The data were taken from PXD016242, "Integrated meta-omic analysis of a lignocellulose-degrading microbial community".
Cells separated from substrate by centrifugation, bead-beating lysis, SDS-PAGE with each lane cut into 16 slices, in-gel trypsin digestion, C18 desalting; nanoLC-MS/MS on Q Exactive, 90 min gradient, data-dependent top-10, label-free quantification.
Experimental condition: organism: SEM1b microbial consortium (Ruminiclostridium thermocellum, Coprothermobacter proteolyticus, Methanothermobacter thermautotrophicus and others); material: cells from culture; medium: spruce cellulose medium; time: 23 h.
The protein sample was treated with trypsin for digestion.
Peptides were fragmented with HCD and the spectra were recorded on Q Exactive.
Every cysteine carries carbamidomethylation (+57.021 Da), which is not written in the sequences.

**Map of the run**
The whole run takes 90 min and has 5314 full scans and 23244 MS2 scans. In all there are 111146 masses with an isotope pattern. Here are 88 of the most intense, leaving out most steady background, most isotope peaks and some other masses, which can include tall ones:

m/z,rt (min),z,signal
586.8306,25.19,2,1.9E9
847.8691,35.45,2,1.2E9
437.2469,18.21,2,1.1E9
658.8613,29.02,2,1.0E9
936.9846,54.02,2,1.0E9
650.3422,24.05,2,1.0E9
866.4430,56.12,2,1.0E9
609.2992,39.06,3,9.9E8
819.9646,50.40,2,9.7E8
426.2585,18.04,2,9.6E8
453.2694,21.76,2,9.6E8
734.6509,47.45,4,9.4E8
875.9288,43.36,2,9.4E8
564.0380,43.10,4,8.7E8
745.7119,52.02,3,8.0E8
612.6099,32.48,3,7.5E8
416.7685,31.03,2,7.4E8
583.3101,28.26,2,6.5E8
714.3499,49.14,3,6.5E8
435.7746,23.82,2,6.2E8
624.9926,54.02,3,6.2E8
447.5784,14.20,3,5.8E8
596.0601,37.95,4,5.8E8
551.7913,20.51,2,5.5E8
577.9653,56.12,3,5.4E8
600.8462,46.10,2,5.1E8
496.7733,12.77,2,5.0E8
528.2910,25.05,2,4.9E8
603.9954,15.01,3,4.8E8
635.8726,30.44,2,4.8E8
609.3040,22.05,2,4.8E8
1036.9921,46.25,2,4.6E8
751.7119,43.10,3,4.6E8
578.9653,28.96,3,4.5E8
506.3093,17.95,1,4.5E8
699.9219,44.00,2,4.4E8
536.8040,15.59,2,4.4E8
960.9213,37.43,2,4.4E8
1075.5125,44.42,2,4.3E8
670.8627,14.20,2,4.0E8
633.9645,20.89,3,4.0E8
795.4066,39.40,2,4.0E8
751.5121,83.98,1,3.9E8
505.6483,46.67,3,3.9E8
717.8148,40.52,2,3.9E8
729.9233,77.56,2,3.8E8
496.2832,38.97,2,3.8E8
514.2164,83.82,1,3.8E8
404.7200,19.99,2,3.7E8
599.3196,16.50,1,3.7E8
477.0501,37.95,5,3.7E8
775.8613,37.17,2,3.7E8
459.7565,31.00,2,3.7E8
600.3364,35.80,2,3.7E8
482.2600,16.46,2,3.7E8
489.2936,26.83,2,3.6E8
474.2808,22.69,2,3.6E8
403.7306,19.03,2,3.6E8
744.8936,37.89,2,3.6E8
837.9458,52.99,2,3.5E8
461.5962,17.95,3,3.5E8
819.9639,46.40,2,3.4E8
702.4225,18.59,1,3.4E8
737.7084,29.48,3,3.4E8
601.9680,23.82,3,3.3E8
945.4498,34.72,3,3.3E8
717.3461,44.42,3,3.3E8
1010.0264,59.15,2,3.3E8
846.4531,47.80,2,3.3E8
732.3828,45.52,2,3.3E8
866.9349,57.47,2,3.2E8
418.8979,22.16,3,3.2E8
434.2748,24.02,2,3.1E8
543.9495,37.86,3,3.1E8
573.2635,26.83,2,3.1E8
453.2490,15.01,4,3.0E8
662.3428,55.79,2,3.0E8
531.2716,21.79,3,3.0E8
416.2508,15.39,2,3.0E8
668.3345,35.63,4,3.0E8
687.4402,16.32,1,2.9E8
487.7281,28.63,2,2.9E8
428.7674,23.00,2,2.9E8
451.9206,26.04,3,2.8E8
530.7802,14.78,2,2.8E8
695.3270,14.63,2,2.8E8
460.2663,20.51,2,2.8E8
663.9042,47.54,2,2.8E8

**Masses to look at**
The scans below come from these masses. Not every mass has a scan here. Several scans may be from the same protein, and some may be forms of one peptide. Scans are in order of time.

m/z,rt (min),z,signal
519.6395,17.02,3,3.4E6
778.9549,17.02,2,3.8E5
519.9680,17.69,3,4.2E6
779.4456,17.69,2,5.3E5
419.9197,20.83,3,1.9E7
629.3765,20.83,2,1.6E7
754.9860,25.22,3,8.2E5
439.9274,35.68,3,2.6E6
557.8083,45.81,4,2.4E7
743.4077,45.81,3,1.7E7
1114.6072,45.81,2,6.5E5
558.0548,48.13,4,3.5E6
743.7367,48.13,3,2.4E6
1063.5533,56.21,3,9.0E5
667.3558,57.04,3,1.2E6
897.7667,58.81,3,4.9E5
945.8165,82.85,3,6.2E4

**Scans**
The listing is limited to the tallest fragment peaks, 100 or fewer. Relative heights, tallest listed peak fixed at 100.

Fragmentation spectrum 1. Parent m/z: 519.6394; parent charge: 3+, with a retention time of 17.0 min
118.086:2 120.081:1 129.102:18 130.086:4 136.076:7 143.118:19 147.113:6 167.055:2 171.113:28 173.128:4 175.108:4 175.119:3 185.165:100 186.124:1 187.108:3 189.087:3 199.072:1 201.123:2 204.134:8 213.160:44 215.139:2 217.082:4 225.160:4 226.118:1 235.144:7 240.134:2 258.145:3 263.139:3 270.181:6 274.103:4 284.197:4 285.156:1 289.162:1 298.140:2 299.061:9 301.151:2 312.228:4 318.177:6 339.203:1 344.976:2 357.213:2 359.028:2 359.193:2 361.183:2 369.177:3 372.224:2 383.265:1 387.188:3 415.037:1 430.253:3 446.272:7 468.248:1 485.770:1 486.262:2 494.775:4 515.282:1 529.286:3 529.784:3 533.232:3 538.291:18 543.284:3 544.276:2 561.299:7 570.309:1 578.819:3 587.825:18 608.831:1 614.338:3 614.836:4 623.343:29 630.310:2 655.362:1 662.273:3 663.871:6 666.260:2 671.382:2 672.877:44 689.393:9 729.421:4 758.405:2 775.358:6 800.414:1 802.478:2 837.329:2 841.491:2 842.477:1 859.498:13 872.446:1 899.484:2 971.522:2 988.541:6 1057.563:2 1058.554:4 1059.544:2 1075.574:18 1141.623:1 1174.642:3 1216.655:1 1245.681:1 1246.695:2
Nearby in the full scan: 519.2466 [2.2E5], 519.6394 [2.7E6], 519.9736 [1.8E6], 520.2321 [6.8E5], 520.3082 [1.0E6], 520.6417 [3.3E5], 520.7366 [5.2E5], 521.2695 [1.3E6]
Ion assignments:
- 129.102: y_1-H2O
- 130.086: y_1-NH3
- 143.118: internal VA-CO
- 147.113: y_1
- 171.113: internal VA
- 185.165: a_2
- 186.124: y_2-H2O
- 187.108: y_2-NH3
- 189.087: internal SE-CO
- 199.072: internal SE-H2O
- 204.134: y_2
- 213.160: b_2
- 217.082: internal SE
- 240.134: internal AVS-H2O
- 258.145: internal AVS
- 270.181: internal VAV
- 274.103: internal SEG
- 284.197: internal IVA
- 301.151: y_3-NH3
- 312.228: b_3
- 318.177: y_3
- 357.213: internal IKD
- 372.224: internal KDK
- 383.265: b_4
- 387.188: internal AVSE
- 430.253: y_8 2+
- 446.272: y_4
- 485.770: y_9-H2O 2+
- 486.262: y_9-NH3 2+
- 494.775: y_9 2+
- 529.286: y_10-H2O 2+
- 529.784: y_10-H2O 2+ M+1
- 538.291: y_10 2+
- 543.284: y_5-H2O
- 544.276: y_5-NH3
- 561.299: y_5
- 578.819: y_11-H2O 2+
- 587.825: y_11 2+
- 614.338: y_12-H2O 2+
- 614.836: y_12-NH3 2+
- 623.343: y_12 2+
- 663.871: y_13-H2O 2+
- 671.382: y_6-H2O
- 672.877: y_13 2+
- 689.393: y_6
- 729.421: y_14 2+
- 802.478: y_7
- 841.491: y_8-H2O
- 842.477: y_8-NH3
- 859.498: y_8
- 971.522: y_9-NH3
- 988.541: y_9
- 1057.563: y_10-H2O
- 1058.554: y_10-NH3
- 1075.574: y_10
- 1174.642: y_11
- 1245.681: y_12
- 1246.695: y_12 M+1
Interpretation: VIVAVSEGIKDKNGK [very strong, 99%]
Source protein: Pyrophosphate--fructose 6-phosphate 1-phosphotransferase (pfp, A3DCA6, Acetivibrio thermocellus)

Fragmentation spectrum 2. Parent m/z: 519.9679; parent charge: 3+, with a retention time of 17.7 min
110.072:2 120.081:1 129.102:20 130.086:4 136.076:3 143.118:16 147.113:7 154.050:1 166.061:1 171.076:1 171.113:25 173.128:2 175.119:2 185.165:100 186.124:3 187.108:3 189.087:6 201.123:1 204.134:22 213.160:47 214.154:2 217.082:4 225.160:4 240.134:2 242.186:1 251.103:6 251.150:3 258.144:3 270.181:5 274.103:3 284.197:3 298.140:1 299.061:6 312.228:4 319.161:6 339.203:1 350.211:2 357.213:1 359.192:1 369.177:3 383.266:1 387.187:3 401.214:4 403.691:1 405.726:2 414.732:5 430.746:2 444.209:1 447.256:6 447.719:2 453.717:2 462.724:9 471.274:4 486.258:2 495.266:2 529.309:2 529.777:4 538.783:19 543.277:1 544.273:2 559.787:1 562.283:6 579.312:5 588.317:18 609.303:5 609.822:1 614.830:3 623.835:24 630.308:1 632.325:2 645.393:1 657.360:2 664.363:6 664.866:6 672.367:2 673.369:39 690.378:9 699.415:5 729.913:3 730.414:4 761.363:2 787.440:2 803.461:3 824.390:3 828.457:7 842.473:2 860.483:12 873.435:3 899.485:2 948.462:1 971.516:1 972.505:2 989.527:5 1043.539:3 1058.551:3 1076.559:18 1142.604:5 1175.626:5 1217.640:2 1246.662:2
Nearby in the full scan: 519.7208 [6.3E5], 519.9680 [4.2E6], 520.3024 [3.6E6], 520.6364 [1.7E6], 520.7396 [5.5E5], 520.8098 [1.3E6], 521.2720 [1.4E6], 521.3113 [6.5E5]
Relative to scan 1, this peptide measures about 0.99 Da heavier. Recurring here: that scan's b_2, b_3, b_4, y_1 and y_2. Shifted by that mass: scan 1's y_3 to 319.161, y_4 to 447.256, y_5 to 562.283, y_6 to 690.378, y_7 to 803.461.
Ion assignments:
- 129.102: y_1-H2O
- 130.086: y_1-NH3
- 143.118: internal VA-CO
- 147.113: y_1
- 171.113: internal VA
- 185.165: a_2
- 186.124: y_2-H2O
- 187.108: y_2-NH3
- 189.087: internal SE-CO
- 204.134: y_2
- 213.160: b_2
- 217.082: internal SE
- 240.134: internal AVS-H2O
- 242.186: internal IK
- 258.144: internal AVS
- 270.181: internal VAV
- 274.103: internal SEG
- 284.197: internal IVA
- 312.228: b_3
- 319.161: y_3
- 357.213: internal IKD
- 383.266: b_4
- 387.187: internal AVSE
- 430.746: y_8 2+
- 447.256: y_4
- 486.258: y_9-H2O 2+
- 495.266: y_9 2+
- 529.777: y_10-H2O 2+
- 538.783: y_10 2+
- 544.273: y_5-H2O
- 562.283: y_5
- 579.312: y_11-H2O 2+
- 588.317: y_11 2+
- 614.830: y_12-H2O 2+
- 623.835: y_12 2+
- 664.363: y_13-H2O 2+
- 664.866: y_13-H2O 2+ M+1
- 672.367: y_6-H2O
- 673.369: y_13 2+
- 690.378: y_6
- 729.913: y_14 2+
- 730.414: y_14 2+ M+1
- 803.461: y_7
- 842.473: y_8-H2O
- 860.483: y_8
- 971.516: y_9-H2O
- 972.505: y_9-NH3
- 989.527: y_9
- 1058.551: y_10-H2O
- 1076.559: y_10
- 1175.626: y_11
- 1246.662: y_12
Interpretation: VIVAVSEGIKDKN[+0.9840]GK [very strong, 99%]
Source protein: Pyrophosphate--fructose 6-phosphate 1-phosphotransferase (pfp, A3DCA6, Acetivibrio thermocellus)

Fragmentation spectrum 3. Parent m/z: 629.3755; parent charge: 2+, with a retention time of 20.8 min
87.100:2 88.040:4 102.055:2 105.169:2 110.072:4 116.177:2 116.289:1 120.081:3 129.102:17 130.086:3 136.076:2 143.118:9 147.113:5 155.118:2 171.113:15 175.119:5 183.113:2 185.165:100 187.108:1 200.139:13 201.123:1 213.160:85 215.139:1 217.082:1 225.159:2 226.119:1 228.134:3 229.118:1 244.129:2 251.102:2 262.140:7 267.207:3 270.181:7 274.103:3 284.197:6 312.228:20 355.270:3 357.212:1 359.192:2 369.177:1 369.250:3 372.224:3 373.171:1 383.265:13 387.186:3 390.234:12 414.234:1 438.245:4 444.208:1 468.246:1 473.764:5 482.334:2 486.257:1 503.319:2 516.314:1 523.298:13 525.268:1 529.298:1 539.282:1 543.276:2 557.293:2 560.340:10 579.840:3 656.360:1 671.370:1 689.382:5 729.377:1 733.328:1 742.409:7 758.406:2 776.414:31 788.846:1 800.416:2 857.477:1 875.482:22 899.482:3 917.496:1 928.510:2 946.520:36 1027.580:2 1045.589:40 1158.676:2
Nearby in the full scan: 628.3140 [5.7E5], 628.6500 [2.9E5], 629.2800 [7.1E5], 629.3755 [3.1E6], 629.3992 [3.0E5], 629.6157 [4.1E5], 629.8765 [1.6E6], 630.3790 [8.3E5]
Against scan 1, the neutral mass is about 299.16 Da lighter. Shared peaks include scan 1's b_2, b_3, b_4 and y_1. Moved by the same mass: scan 1's y_5 to 262.140 (y_2 here), y_6 to 390.234 (y_3 here), y_7 to 503.319 (y_4 here), y_8 to 560.340 (y_5 here), y_9 to 689.382 (y_6 here).
Ion assignments:
- 88.040: imm(D)
- 102.055: imm(E)
- 129.102: y_1-H2O
- 130.086: y_1-NH3
- 143.118: internal VA-CO
- 147.113: y_1
- 171.113: internal VA
- 185.165: a_2
- 187.108: internal VS
- 213.160: b_2
- 217.082: internal SE
- 244.129: y_2-H2O
- 262.140: y_2
- 270.181: internal VAV
- 274.103: internal SEG
- 284.197: internal IVA
- 312.228: b_3
- 355.270: a_4
- 357.212: internal IKD
- 372.224: y_3-H2O
- 373.171: internal VSEG
- 383.265: b_4
- 387.186: internal AVSE
- 390.234: y_3
- 414.234: internal GIKD
- 438.245: y_8 2+
- 473.764: y_9 2+
- 482.334: b_5
- 503.319: y_4
- 523.298: y_10 2+
- 560.340: y_5
- 579.840: y_11 2+
- 671.370: y_6-H2O
- 689.382: y_6
- 758.406: y_7-H2O
- 776.414: y_7
- 857.477: y_8-H2O
- 875.482: y_8
- 928.510: y_9-H2O
- 946.520: y_9
- 1027.580: y_10-H2O
- 1045.589: y_10
- 1158.676: y_11
Interpretation: VIVAVSEGIKDK [very strong, 99%]
Source protein: Pyrophosphate--fructose 6-phosphate 1-phosphotransferase (pfp, A3DCA6, Acetivibrio thermocellus)

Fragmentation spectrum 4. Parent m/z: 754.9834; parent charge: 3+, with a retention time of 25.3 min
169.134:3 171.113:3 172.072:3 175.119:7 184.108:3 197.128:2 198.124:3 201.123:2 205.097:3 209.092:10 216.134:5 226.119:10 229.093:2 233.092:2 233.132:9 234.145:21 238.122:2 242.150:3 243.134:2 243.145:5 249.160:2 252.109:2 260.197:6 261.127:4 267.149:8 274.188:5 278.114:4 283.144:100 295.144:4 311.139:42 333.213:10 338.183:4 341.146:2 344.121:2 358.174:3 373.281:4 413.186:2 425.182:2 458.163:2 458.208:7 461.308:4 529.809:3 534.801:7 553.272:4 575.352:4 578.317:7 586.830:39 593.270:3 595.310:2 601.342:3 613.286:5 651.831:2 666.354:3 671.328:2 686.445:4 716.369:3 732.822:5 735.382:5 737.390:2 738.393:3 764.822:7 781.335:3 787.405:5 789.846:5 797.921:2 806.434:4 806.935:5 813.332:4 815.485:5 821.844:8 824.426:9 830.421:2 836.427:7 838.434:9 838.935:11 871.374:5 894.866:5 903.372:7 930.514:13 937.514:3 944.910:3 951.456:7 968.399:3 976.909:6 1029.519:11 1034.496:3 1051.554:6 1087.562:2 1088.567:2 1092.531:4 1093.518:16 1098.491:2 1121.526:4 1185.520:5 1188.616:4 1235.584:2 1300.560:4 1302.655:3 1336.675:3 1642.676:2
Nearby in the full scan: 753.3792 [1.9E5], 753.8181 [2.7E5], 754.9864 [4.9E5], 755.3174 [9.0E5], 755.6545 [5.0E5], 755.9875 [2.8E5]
Ion assignments:
- 172.072: internal NG
- 216.134: y_2-H2O
- 229.093: internal NGG
- 234.145: y_2
- 243.145: internal NK
- 267.149: internal FF-CO
- 278.114: internal YN
- 283.144: a_2
- 295.144: internal FF
- 311.139: b_2
- 333.213: y_3
- 344.121: internal GGND
- 425.182: internal FYN
- 458.208: b_3
- 461.308: y_4
- 575.352: y_5
- 593.270: y_10 2+
- 732.822: y_14-CH4SO 2+
- 735.382: y_6
- 764.822: y_14 2+
- 789.846: y_15-CH4SO 2+
- 813.332: y_15-NH3 2+
- 821.844: y_15 2+
- 836.427: y_7
- 871.374: y_16-CH4SO 2+
- 894.866: y_16-NH3 2+
- 903.372: y_16 2+
- 944.910: y_17-CH4SO 2+
- 951.456: y_8
- 968.399: y_17-NH3 2+
- 976.909: y_17 2+
- 1034.496: y_9-CH4SO
- 1098.491: y_9
- 1121.526: y_10-CH4SO
- 1185.520: y_10
- 1300.560: y_11
- 1642.676: y_15
Interpretation: YFFYNGGNDSM[+15.9949]DTCNKVSK [strong, 90%]
Source protein: Pyrophosphate--fructose 6-phosphate 1-phosphotransferase (pfp, A3DCA6, Acetivibrio thermocellus)

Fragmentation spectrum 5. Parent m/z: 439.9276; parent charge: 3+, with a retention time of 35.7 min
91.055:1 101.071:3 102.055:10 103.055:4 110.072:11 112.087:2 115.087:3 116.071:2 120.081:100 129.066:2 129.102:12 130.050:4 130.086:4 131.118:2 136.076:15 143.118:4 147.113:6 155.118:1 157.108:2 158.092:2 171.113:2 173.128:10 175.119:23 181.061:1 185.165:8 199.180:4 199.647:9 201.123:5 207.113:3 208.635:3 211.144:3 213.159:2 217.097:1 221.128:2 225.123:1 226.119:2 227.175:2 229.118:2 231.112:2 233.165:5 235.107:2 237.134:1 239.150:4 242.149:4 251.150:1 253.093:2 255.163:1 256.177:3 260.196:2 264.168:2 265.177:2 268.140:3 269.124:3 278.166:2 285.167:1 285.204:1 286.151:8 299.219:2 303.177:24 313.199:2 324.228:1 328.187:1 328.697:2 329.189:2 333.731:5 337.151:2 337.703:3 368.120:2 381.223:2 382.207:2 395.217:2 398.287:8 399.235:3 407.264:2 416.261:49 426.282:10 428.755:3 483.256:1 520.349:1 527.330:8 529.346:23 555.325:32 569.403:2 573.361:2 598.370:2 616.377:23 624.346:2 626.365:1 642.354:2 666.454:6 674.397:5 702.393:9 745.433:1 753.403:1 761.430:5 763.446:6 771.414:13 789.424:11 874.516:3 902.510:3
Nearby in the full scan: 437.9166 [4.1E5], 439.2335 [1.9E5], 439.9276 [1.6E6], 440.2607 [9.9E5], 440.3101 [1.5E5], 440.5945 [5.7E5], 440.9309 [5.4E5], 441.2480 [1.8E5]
Ion assignments:
- 101.071: imm(Q)
- 102.055: imm(E)
- 112.087: imm(R-NH3)
- 120.081: b_2-NH3 2+
- 143.118: internal GI-CO
- 157.108: y_1-H2O
- 158.092: y_1-NH3
- 171.113: internal GI
- 173.128: internal SL-CO
- 175.119: y_1
- 199.180: internal LL-CO
- 201.123: internal SL
- 207.113: internal FS-CO
- 208.635: y_3 2+
- 217.097: internal FS-H2O
- 227.175: internal LL
- 235.107: internal FS
- 239.150: b_2-NH3
- 242.149: internal LQ
- 256.177: b_2
- 265.177: y_4 2+
- 278.166: b_5 2+
- 285.167: y_2-H2O
- 285.204: a_3
- 286.151: y_2-NH3
- 303.177: y_2
- 313.199: b_3
- 395.217: b_7 2+
- 398.287: a_4
- 399.235: y_3-NH3
- 416.261: y_3
- 426.282: b_4
- 527.330: a_5
- 529.346: y_4
- 555.325: b_5
- 598.370: y_5-H2O
- 616.377: y_5
- 674.397: a_6
- 702.393: b_6
- 745.433: y_6-H2O
- 761.430: a_7
- 763.446: y_6
- 771.414: b_7-H2O
- 789.424: b_7
- 874.516: a_8
- 902.510: b_8
Interpretation: VRGIEFSLLQR [very strong, 99%]
Source protein: Pyrophosphate--fructose 6-phosphate 1-phosphotransferase (pfp, A3DCA6, Acetivibrio thermocellus)

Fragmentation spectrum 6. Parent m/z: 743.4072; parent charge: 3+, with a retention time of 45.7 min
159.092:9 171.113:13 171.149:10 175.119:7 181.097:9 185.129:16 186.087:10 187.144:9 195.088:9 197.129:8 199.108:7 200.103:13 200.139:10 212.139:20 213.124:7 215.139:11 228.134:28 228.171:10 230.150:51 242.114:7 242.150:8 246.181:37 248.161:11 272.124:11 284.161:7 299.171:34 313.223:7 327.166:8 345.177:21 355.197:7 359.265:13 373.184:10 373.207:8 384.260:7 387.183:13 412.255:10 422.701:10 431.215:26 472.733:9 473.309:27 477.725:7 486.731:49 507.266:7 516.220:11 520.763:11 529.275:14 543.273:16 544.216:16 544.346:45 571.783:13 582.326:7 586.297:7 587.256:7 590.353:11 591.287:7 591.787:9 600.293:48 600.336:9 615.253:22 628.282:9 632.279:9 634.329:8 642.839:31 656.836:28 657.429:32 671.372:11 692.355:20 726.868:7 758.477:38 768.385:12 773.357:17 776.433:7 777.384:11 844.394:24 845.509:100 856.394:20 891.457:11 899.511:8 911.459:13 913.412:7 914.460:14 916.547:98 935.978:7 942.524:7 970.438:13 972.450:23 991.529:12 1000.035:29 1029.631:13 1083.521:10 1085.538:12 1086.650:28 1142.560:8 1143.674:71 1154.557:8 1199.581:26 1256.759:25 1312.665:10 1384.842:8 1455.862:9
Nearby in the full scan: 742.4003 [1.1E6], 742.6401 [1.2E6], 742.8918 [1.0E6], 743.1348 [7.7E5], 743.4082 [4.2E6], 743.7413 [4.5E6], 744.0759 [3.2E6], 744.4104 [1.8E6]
Ion assignments:
- 171.113: internal LG
- 185.129: internal LA
- 186.087: internal AN
- 187.144: internal TL-CO
- 195.088: internal GH
- 197.129: internal TL-H2O
- 200.103: internal AQ
- 200.139: internal NI-CO
- 212.139: b_2-H2O
- 213.124: b_2-NH3
- 215.139: internal TL
- 228.134: internal NI
- 228.171: y_2-H2O
- 230.150: b_2
- 242.150: internal QL
- 246.181: y_2
- 299.171: internal QLG
- 327.166: b_3-H2O
- 345.177: b_3
- 359.265: y_3
- 373.207: internal LAST
- 387.183: b_7 2+
- 412.255: internal LANI
- 422.701: b_8 2+
- 473.309: y_4
- 477.725: b_9-H2O 2+
- 486.731: b_9 2+
- 543.273: b_10 2+
- 544.346: y_5
- 571.783: b_11 2+
- 591.287: b_12-H2O 2+
- 591.787: b_12-NH3 2+
- 600.293: b_12 2+
- 656.836: b_13 2+
- 657.429: y_6
- 692.355: b_14 2+
- 726.868: b_15-H2O 2+
- 758.477: y_7
- 773.357: b_7
- 777.384: b_16-H2O 2+
- 844.394: b_8
- 845.509: y_8
- 899.511: y_9-NH3
- 916.547: y_9
- 942.524: y_19 2+
- 972.450: b_9
- 991.529: y_20-NH3 2+
- 1000.035: y_20 2+
- 1029.631: y_10
- 1085.538: b_10
- 1086.650: y_11
- 1142.560: b_11
- 1143.674: y_12
- 1199.581: b_12
- 1256.759: y_13
- 1312.665: b_13
- 1455.862: y_15
Interpretation: TKDSFGHAQLGGLASTLANIVK [very strong, 99%]
Source protein: Pyrophosphate--fructose 6-phosphate 1-phosphotransferase (pfp, A3DCA6, Acetivibrio thermocellus)

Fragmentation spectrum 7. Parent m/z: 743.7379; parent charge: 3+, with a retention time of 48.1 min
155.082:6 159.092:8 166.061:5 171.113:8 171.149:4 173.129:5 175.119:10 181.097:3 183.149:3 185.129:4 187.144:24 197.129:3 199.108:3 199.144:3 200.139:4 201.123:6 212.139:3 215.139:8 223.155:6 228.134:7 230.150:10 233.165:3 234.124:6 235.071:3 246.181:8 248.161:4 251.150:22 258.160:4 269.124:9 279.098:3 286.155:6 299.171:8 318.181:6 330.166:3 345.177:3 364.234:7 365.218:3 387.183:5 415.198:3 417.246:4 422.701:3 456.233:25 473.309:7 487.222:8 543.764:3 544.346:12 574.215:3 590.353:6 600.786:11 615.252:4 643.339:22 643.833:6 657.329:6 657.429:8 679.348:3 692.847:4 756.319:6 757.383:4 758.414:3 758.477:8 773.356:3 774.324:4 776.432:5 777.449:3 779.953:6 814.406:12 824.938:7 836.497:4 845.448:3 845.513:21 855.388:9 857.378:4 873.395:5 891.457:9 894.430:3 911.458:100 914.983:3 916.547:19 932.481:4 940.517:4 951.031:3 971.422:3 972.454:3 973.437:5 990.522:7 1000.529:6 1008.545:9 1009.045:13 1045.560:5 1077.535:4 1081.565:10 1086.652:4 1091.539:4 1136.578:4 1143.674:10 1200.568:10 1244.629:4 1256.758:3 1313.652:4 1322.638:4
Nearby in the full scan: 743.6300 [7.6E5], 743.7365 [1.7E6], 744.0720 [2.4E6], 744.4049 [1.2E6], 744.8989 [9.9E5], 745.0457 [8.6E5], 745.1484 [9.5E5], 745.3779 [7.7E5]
Against scan 6, this peptide measures about 0.99 Da heavier. The peaks in common include scan 6's y_5, y_6, y_7, y_8, y_9, y_11, y_12 and y_13. Moved by the same mass, divided by the ion's charge: that scan's b_9 to 973.437, b_9 2+ to 487.222, b_10 2+ to 543.764, b_12 to 1200.568, b_12 2+ to 600.786.
Ion assignments:
- 212.139: b_2-H2O
- 228.134: internal LGG
- 230.150: b_2
- 246.181: y_2
- 299.171: internal LAN
- 345.177: b_3
- 387.183: b_7 2+
- 422.701: b_8 2+
- 473.309: y_4
- 487.222: b_9 2+
- 543.764: b_10 2+
- 544.346: y_5
- 600.786: b_12 2+
- 657.329: b_13 2+
- 657.429: y_6
- 692.847: b_14 2+
- 758.477: y_7
- 773.356: b_7
- 845.513: y_8
- 916.547: y_9
- 973.437: b_9
- 1000.529: y_20 2+
- 1086.652: y_11
- 1143.674: y_12
- 1200.568: b_12
- 1256.758: y_13
- 1313.652: b_13
Interpretation: TKDSFGHAQ[+0.9840]LGGLASTLANIVK [very strong, 99%]
Source protein: Pyrophosphate--fructose 6-phosphate 1-phosphotransferase (pfp, A3DCA6, Acetivibrio thermocellus)

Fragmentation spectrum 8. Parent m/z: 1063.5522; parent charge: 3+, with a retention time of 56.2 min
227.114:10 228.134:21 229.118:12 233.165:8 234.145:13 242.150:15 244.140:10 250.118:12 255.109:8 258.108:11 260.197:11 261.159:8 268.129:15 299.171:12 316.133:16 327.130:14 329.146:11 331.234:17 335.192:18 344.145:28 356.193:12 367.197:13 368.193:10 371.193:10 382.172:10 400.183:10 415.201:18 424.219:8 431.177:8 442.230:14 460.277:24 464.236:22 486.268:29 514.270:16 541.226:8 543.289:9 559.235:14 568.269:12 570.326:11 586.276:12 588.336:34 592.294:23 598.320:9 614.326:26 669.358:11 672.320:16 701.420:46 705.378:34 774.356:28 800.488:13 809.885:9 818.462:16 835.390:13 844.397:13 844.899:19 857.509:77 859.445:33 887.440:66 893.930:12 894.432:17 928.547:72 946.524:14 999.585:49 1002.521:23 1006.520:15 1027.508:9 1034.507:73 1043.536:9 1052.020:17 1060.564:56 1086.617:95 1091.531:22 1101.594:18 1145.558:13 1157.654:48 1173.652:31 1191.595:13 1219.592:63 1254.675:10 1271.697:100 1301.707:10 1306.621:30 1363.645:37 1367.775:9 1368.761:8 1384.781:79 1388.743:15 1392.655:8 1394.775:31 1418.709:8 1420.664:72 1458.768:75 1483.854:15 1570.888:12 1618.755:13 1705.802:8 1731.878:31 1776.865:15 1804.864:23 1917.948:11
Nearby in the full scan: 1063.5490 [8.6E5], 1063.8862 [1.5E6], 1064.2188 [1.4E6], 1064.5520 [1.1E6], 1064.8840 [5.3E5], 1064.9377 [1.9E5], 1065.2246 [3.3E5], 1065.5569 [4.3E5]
Ion assignments:
- 227.114: b_2-NH3
- 228.134: internal IN
- 233.165: internal IF-CO
- 242.150: internal IQ
- 244.140: b_2
- 258.108: internal QE
- 260.197: y_2
- 261.159: internal IF
- 299.171: internal INA
- 329.146: internal QEA
- 331.234: y_3
- 371.193: internal IQE
- 442.230: internal IQEA
- 460.277: y_4
- 486.268: b_4
- 543.289: b_5
- 570.326: y_5-H2O
- 588.336: y_5
- 614.326: b_6
- 701.420: y_6
- 774.356: b_7
- 800.488: y_7
- 809.885: b_16 2+
- 844.397: b_17-H2O 2+
- 844.899: b_17-H2O 2+ M+1
- 857.509: y_8
- 859.445: a_8
- 887.440: b_8
- 893.930: b_18-H2O 2+
- 894.432: b_18-H2O 2+ M+1
- 928.547: y_9
- 999.585: y_10
- 1006.520: a_9
- 1034.507: b_9
- 1052.020: b_21 2+
- 1086.617: y_11
- 1091.531: b_10
- 1157.654: y_12
- 1191.595: a_11
- 1219.592: b_11
- 1254.675: y_13-NH3
- 1271.697: y_13
- 1306.621: b_12
- 1363.645: b_13
- 1384.781: y_14
- 1420.664: b_14
- 1483.854: y_15
- 1570.888: y_16
- 1618.755: b_16
- 1705.802: b_17
- 1776.865: a_18
- 1804.864: b_18
- 1917.948: b_19
Interpretation: SRLEGACIFGQSGGPTSVINASAAGVIQEALK [very strong, 99%]
Source protein: Pyrophosphate--fructose 6-phosphate 1-phosphotransferase (pfp, A3DCA6, Acetivibrio thermocellus)

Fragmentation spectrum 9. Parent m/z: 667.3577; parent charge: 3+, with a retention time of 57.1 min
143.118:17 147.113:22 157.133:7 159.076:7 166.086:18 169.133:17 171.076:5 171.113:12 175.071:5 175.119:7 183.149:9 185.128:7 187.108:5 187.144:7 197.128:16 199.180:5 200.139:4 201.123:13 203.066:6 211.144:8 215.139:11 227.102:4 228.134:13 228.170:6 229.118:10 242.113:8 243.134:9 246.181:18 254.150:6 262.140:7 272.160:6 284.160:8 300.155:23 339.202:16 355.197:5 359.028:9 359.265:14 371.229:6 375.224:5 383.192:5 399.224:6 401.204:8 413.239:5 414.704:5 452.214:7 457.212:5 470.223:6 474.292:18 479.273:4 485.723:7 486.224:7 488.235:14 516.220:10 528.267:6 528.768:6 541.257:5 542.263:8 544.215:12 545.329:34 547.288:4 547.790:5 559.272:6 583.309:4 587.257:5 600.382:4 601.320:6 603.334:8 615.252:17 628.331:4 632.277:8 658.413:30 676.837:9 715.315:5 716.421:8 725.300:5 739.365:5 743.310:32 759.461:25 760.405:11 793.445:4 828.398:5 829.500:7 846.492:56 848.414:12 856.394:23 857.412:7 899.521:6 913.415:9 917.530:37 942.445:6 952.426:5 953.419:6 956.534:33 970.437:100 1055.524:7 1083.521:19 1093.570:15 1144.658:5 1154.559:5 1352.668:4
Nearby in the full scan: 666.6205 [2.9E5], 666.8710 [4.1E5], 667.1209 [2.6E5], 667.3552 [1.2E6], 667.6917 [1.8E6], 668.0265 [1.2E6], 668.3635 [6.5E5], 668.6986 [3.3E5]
Ion assignments:
- 143.118: internal LG-CO
- 147.113: y_1
- 157.133: internal LA-CO
- 159.076: internal AS
- 171.113: internal LG
- 175.071: a_2
- 185.128: internal LA
- 187.144: internal TL-CO
- 197.128: internal TL-H2O
- 201.123: internal N[+0.9840]I-CO
- 203.066: b_2
- 215.139: internal TL
- 228.134: internal LGG
- 228.170: y_2-H2O
- 229.118: internal N[+0.9840]I
- 246.181: y_2
- 254.150: internal LAS-H2O
- 272.160: internal LAS
- 300.155: internal LAN[+0.9840]
- 359.265: y_3
- 371.229: y_7-H2O 2+
- 399.224: internal AN[+0.9840]IV
- 401.204: internal TLAN[+0.9840]
- 413.239: internal LAN[+0.9840]I
- 457.212: b_9 2+
- 474.292: y_4
- 485.723: b_10 2+
- 486.224: b_10 2+ M+1
- 516.220: a_5
- 542.263: b_11 2+
- 544.215: b_5
- 545.329: y_5
- 587.257: a_6
- 615.252: b_6
- 658.413: y_6
- 715.315: a_7
- 725.300: b_7-H2O
- 743.310: b_7
- 759.461: y_7
- 828.398: a_8
- 846.492: y_8
- 856.394: b_8
- 899.521: y_9-H2O
- 913.415: b_9
- 917.530: y_9
- 942.445: a_10
- 952.426: b_10-H2O
- 953.419: b_10-NH3
- 970.437: b_10
- 1055.524: a_11
- 1083.521: b_11
- 1144.658: y_12
- 1154.559: b_12
Interpretation: DSFGHAQLGGLASTLAN[+0.9840]IVK [very strong, 99%]
Source protein: Pyrophosphate--fructose 6-phosphate 1-phosphotransferase (pfp, A3DCA6, Acetivibrio thermocellus)

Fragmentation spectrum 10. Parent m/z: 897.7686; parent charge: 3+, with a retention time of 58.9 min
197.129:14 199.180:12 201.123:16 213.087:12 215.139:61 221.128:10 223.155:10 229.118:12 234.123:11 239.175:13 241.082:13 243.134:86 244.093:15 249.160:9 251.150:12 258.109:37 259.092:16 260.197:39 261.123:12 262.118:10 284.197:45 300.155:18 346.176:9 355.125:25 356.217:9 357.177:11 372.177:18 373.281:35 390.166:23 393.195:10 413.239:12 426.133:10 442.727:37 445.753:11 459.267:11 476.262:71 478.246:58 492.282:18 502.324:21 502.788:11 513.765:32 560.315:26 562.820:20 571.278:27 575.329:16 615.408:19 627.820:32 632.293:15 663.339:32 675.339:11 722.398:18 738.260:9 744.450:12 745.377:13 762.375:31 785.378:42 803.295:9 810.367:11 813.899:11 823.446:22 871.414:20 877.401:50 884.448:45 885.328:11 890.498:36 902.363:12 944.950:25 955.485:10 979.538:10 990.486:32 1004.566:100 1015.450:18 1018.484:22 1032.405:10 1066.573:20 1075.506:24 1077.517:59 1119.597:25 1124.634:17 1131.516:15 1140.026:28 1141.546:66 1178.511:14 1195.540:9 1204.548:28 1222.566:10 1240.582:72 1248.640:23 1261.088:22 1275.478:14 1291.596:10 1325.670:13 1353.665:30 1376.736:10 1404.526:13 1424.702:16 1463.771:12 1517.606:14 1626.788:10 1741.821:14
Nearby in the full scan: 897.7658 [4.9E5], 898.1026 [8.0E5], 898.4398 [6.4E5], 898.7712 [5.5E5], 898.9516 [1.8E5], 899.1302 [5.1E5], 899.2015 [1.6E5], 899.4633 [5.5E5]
Ion assignments:
- 260.197: y_2
- 284.197: b_3
- 356.217: internal ILE
- 372.177: internal LEE
- 373.281: y_3
- 390.166: internal PYE
- 413.239: b_4
- 426.133: internal FDM[+31.9898]
- 502.324: y_4
- 502.788: y_8 2+
- 615.408: y_5
- 632.293: internal PYELE
- 744.450: y_6
- 745.377: internal PYELEL
- 785.378: b_7-H2O
- 813.899: y_13 2+
- 871.414: y_14 2+
- 944.950: y_15 2+
- 1004.566: y_8
- 1018.484: y_16 2+
- 1075.506: y_17 2+
- 1119.597: y_9
- 1131.516: y_18-NH3 2+
- 1140.026: y_18 2+
- 1195.540: y_19-H2O 2+
- 1204.548: y_19 2+
- 1248.640: y_10
- 1261.088: y_20 2+
- 1376.736: y_11
- 1463.771: y_12
- 1626.788: y_13
- 1741.821: y_14
Interpretation: GILEENFFDM[+31.9898]SKEDPYELELLK [strong, 90%]
Source protein: Pyrophosphate--fructose 6-phosphate 1-phosphotransferase (pfp, A3DCA6, Acetivibrio thermocellus)

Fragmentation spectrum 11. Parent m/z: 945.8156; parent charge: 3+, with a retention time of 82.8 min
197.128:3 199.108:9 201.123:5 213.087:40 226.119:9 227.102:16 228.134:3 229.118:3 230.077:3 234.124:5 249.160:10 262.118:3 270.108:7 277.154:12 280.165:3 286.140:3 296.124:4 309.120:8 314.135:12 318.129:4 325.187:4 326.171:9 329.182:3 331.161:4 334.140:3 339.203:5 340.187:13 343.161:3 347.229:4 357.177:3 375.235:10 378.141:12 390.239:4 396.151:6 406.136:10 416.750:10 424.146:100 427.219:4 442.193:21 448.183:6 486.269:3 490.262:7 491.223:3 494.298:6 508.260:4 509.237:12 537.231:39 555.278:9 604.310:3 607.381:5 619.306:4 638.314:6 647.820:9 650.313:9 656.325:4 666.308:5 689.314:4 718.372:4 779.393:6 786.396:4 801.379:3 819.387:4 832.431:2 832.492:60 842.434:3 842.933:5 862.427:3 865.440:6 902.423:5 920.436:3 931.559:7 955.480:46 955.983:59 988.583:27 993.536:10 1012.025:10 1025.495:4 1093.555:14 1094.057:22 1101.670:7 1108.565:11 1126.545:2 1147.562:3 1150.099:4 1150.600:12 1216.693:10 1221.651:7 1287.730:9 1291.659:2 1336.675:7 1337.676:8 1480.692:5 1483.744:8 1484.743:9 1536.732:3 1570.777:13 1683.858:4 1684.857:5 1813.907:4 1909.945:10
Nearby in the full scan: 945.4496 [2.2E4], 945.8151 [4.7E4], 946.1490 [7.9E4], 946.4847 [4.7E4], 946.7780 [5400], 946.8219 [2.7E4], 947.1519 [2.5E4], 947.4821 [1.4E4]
Ion assignments:
- 270.108: internal GPD
- 309.120: b_4
- 326.171: internal PDL
- 340.187: internal LPE
- 375.235: y_3
- 390.239: internal LIY
- 396.151: a_5
- 406.136: b_5-H2O
- 424.146: b_5
- 427.219: internal PELS
- 490.262: y_4
- 509.237: a_6
- 537.231: b_6
- 619.306: y_5
- 650.313: b_7
- 689.314: internal PELSFD
- 718.372: y_6
- 842.434: y_14 2+
- 842.933: y_14 2+ M+1
- 865.440: y_7
- 955.480: y_16 2+
- 955.983: y_16 2+ M+1
- 993.536: y_8
- 1012.025: y_17 2+
- 1093.555: y_18 2+
- 1094.057: y_18 2+ M+1
- 1108.565: y_9
- 1150.099: y_19 2+
- 1221.651: y_10
- 1336.675: y_11
- 1337.676: y_11 M+1
- 1483.744: y_12
- 1484.743: y_12 M+1
- 1570.777: y_13
- 1683.858: y_14
- 1684.857: y_14 M+1
- 1909.945: y_16
Interpretation: GN[-17.0265]GPDLIYLPELSFDIDKFVEDVTR [moderate, 70%]
Source protein: Pyrophosphate--fructose 6-phosphate 1-phosphotransferase (pfp, A3DCA6, Acetivibrio thermocellus), if the peptide is right

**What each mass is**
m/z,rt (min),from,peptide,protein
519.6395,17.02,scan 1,VIVAVSEGIKDKNGK,pfp
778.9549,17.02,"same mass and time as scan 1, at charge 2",VIVAVSEGIKDKNGK,pfp
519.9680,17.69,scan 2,VIVAVSEGIKDKN[+0.9840]GK,pfp
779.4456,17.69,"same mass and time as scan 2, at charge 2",VIVAVSEGIKDKN[+0.9840]GK,pfp
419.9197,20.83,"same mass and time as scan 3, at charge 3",VIVAVSEGIKDK,pfp
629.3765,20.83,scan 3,VIVAVSEGIKDK,pfp
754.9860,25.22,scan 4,YFFYNGGNDSM[+15.9949]DTCNKVSK,pfp
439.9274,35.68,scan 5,VRGIEFSLLQR,pfp
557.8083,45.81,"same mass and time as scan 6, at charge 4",TKDSFGHAQLGGLASTLANIVK,pfp
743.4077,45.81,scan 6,TKDSFGHAQLGGLASTLANIVK,pfp
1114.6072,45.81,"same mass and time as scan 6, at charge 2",TKDSFGHAQLGGLASTLANIVK,pfp
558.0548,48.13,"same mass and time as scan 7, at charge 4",TKDSFGHAQ[+0.9840]LGGLASTLANIVK,pfp
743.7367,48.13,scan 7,TKDSFGHAQ[+0.9840]LGGLASTLANIVK,pfp
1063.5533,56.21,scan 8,SRLEGACIFGQSGGPTSVINASAAGVIQEALK,pfp
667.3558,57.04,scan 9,DSFGHAQLGGLASTLAN[+0.9840]IVK,pfp
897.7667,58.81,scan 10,GILEENFFDM[+31.9898]SKEDPYELELLK,pfp
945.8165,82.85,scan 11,GN[-17.0265]GPDLIYLPELSFDIDKFVEDVTR (uncertain),"pfp, if the peptide is right"

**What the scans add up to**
- Scans 1, 2, 3, 4, 5, 6, 7, 8, 9 and 10: 8 peptides of Pyrophosphate--fructose 6-phosphate 1-phosphotransferase (pfp, A3DCA6, Acetivibrio thermocellus). These scans cover residues 2-33, 49-70, 108-126, 239-253, 265-286 and 293-303 of its 415 residues. Scan 11 may belong here too.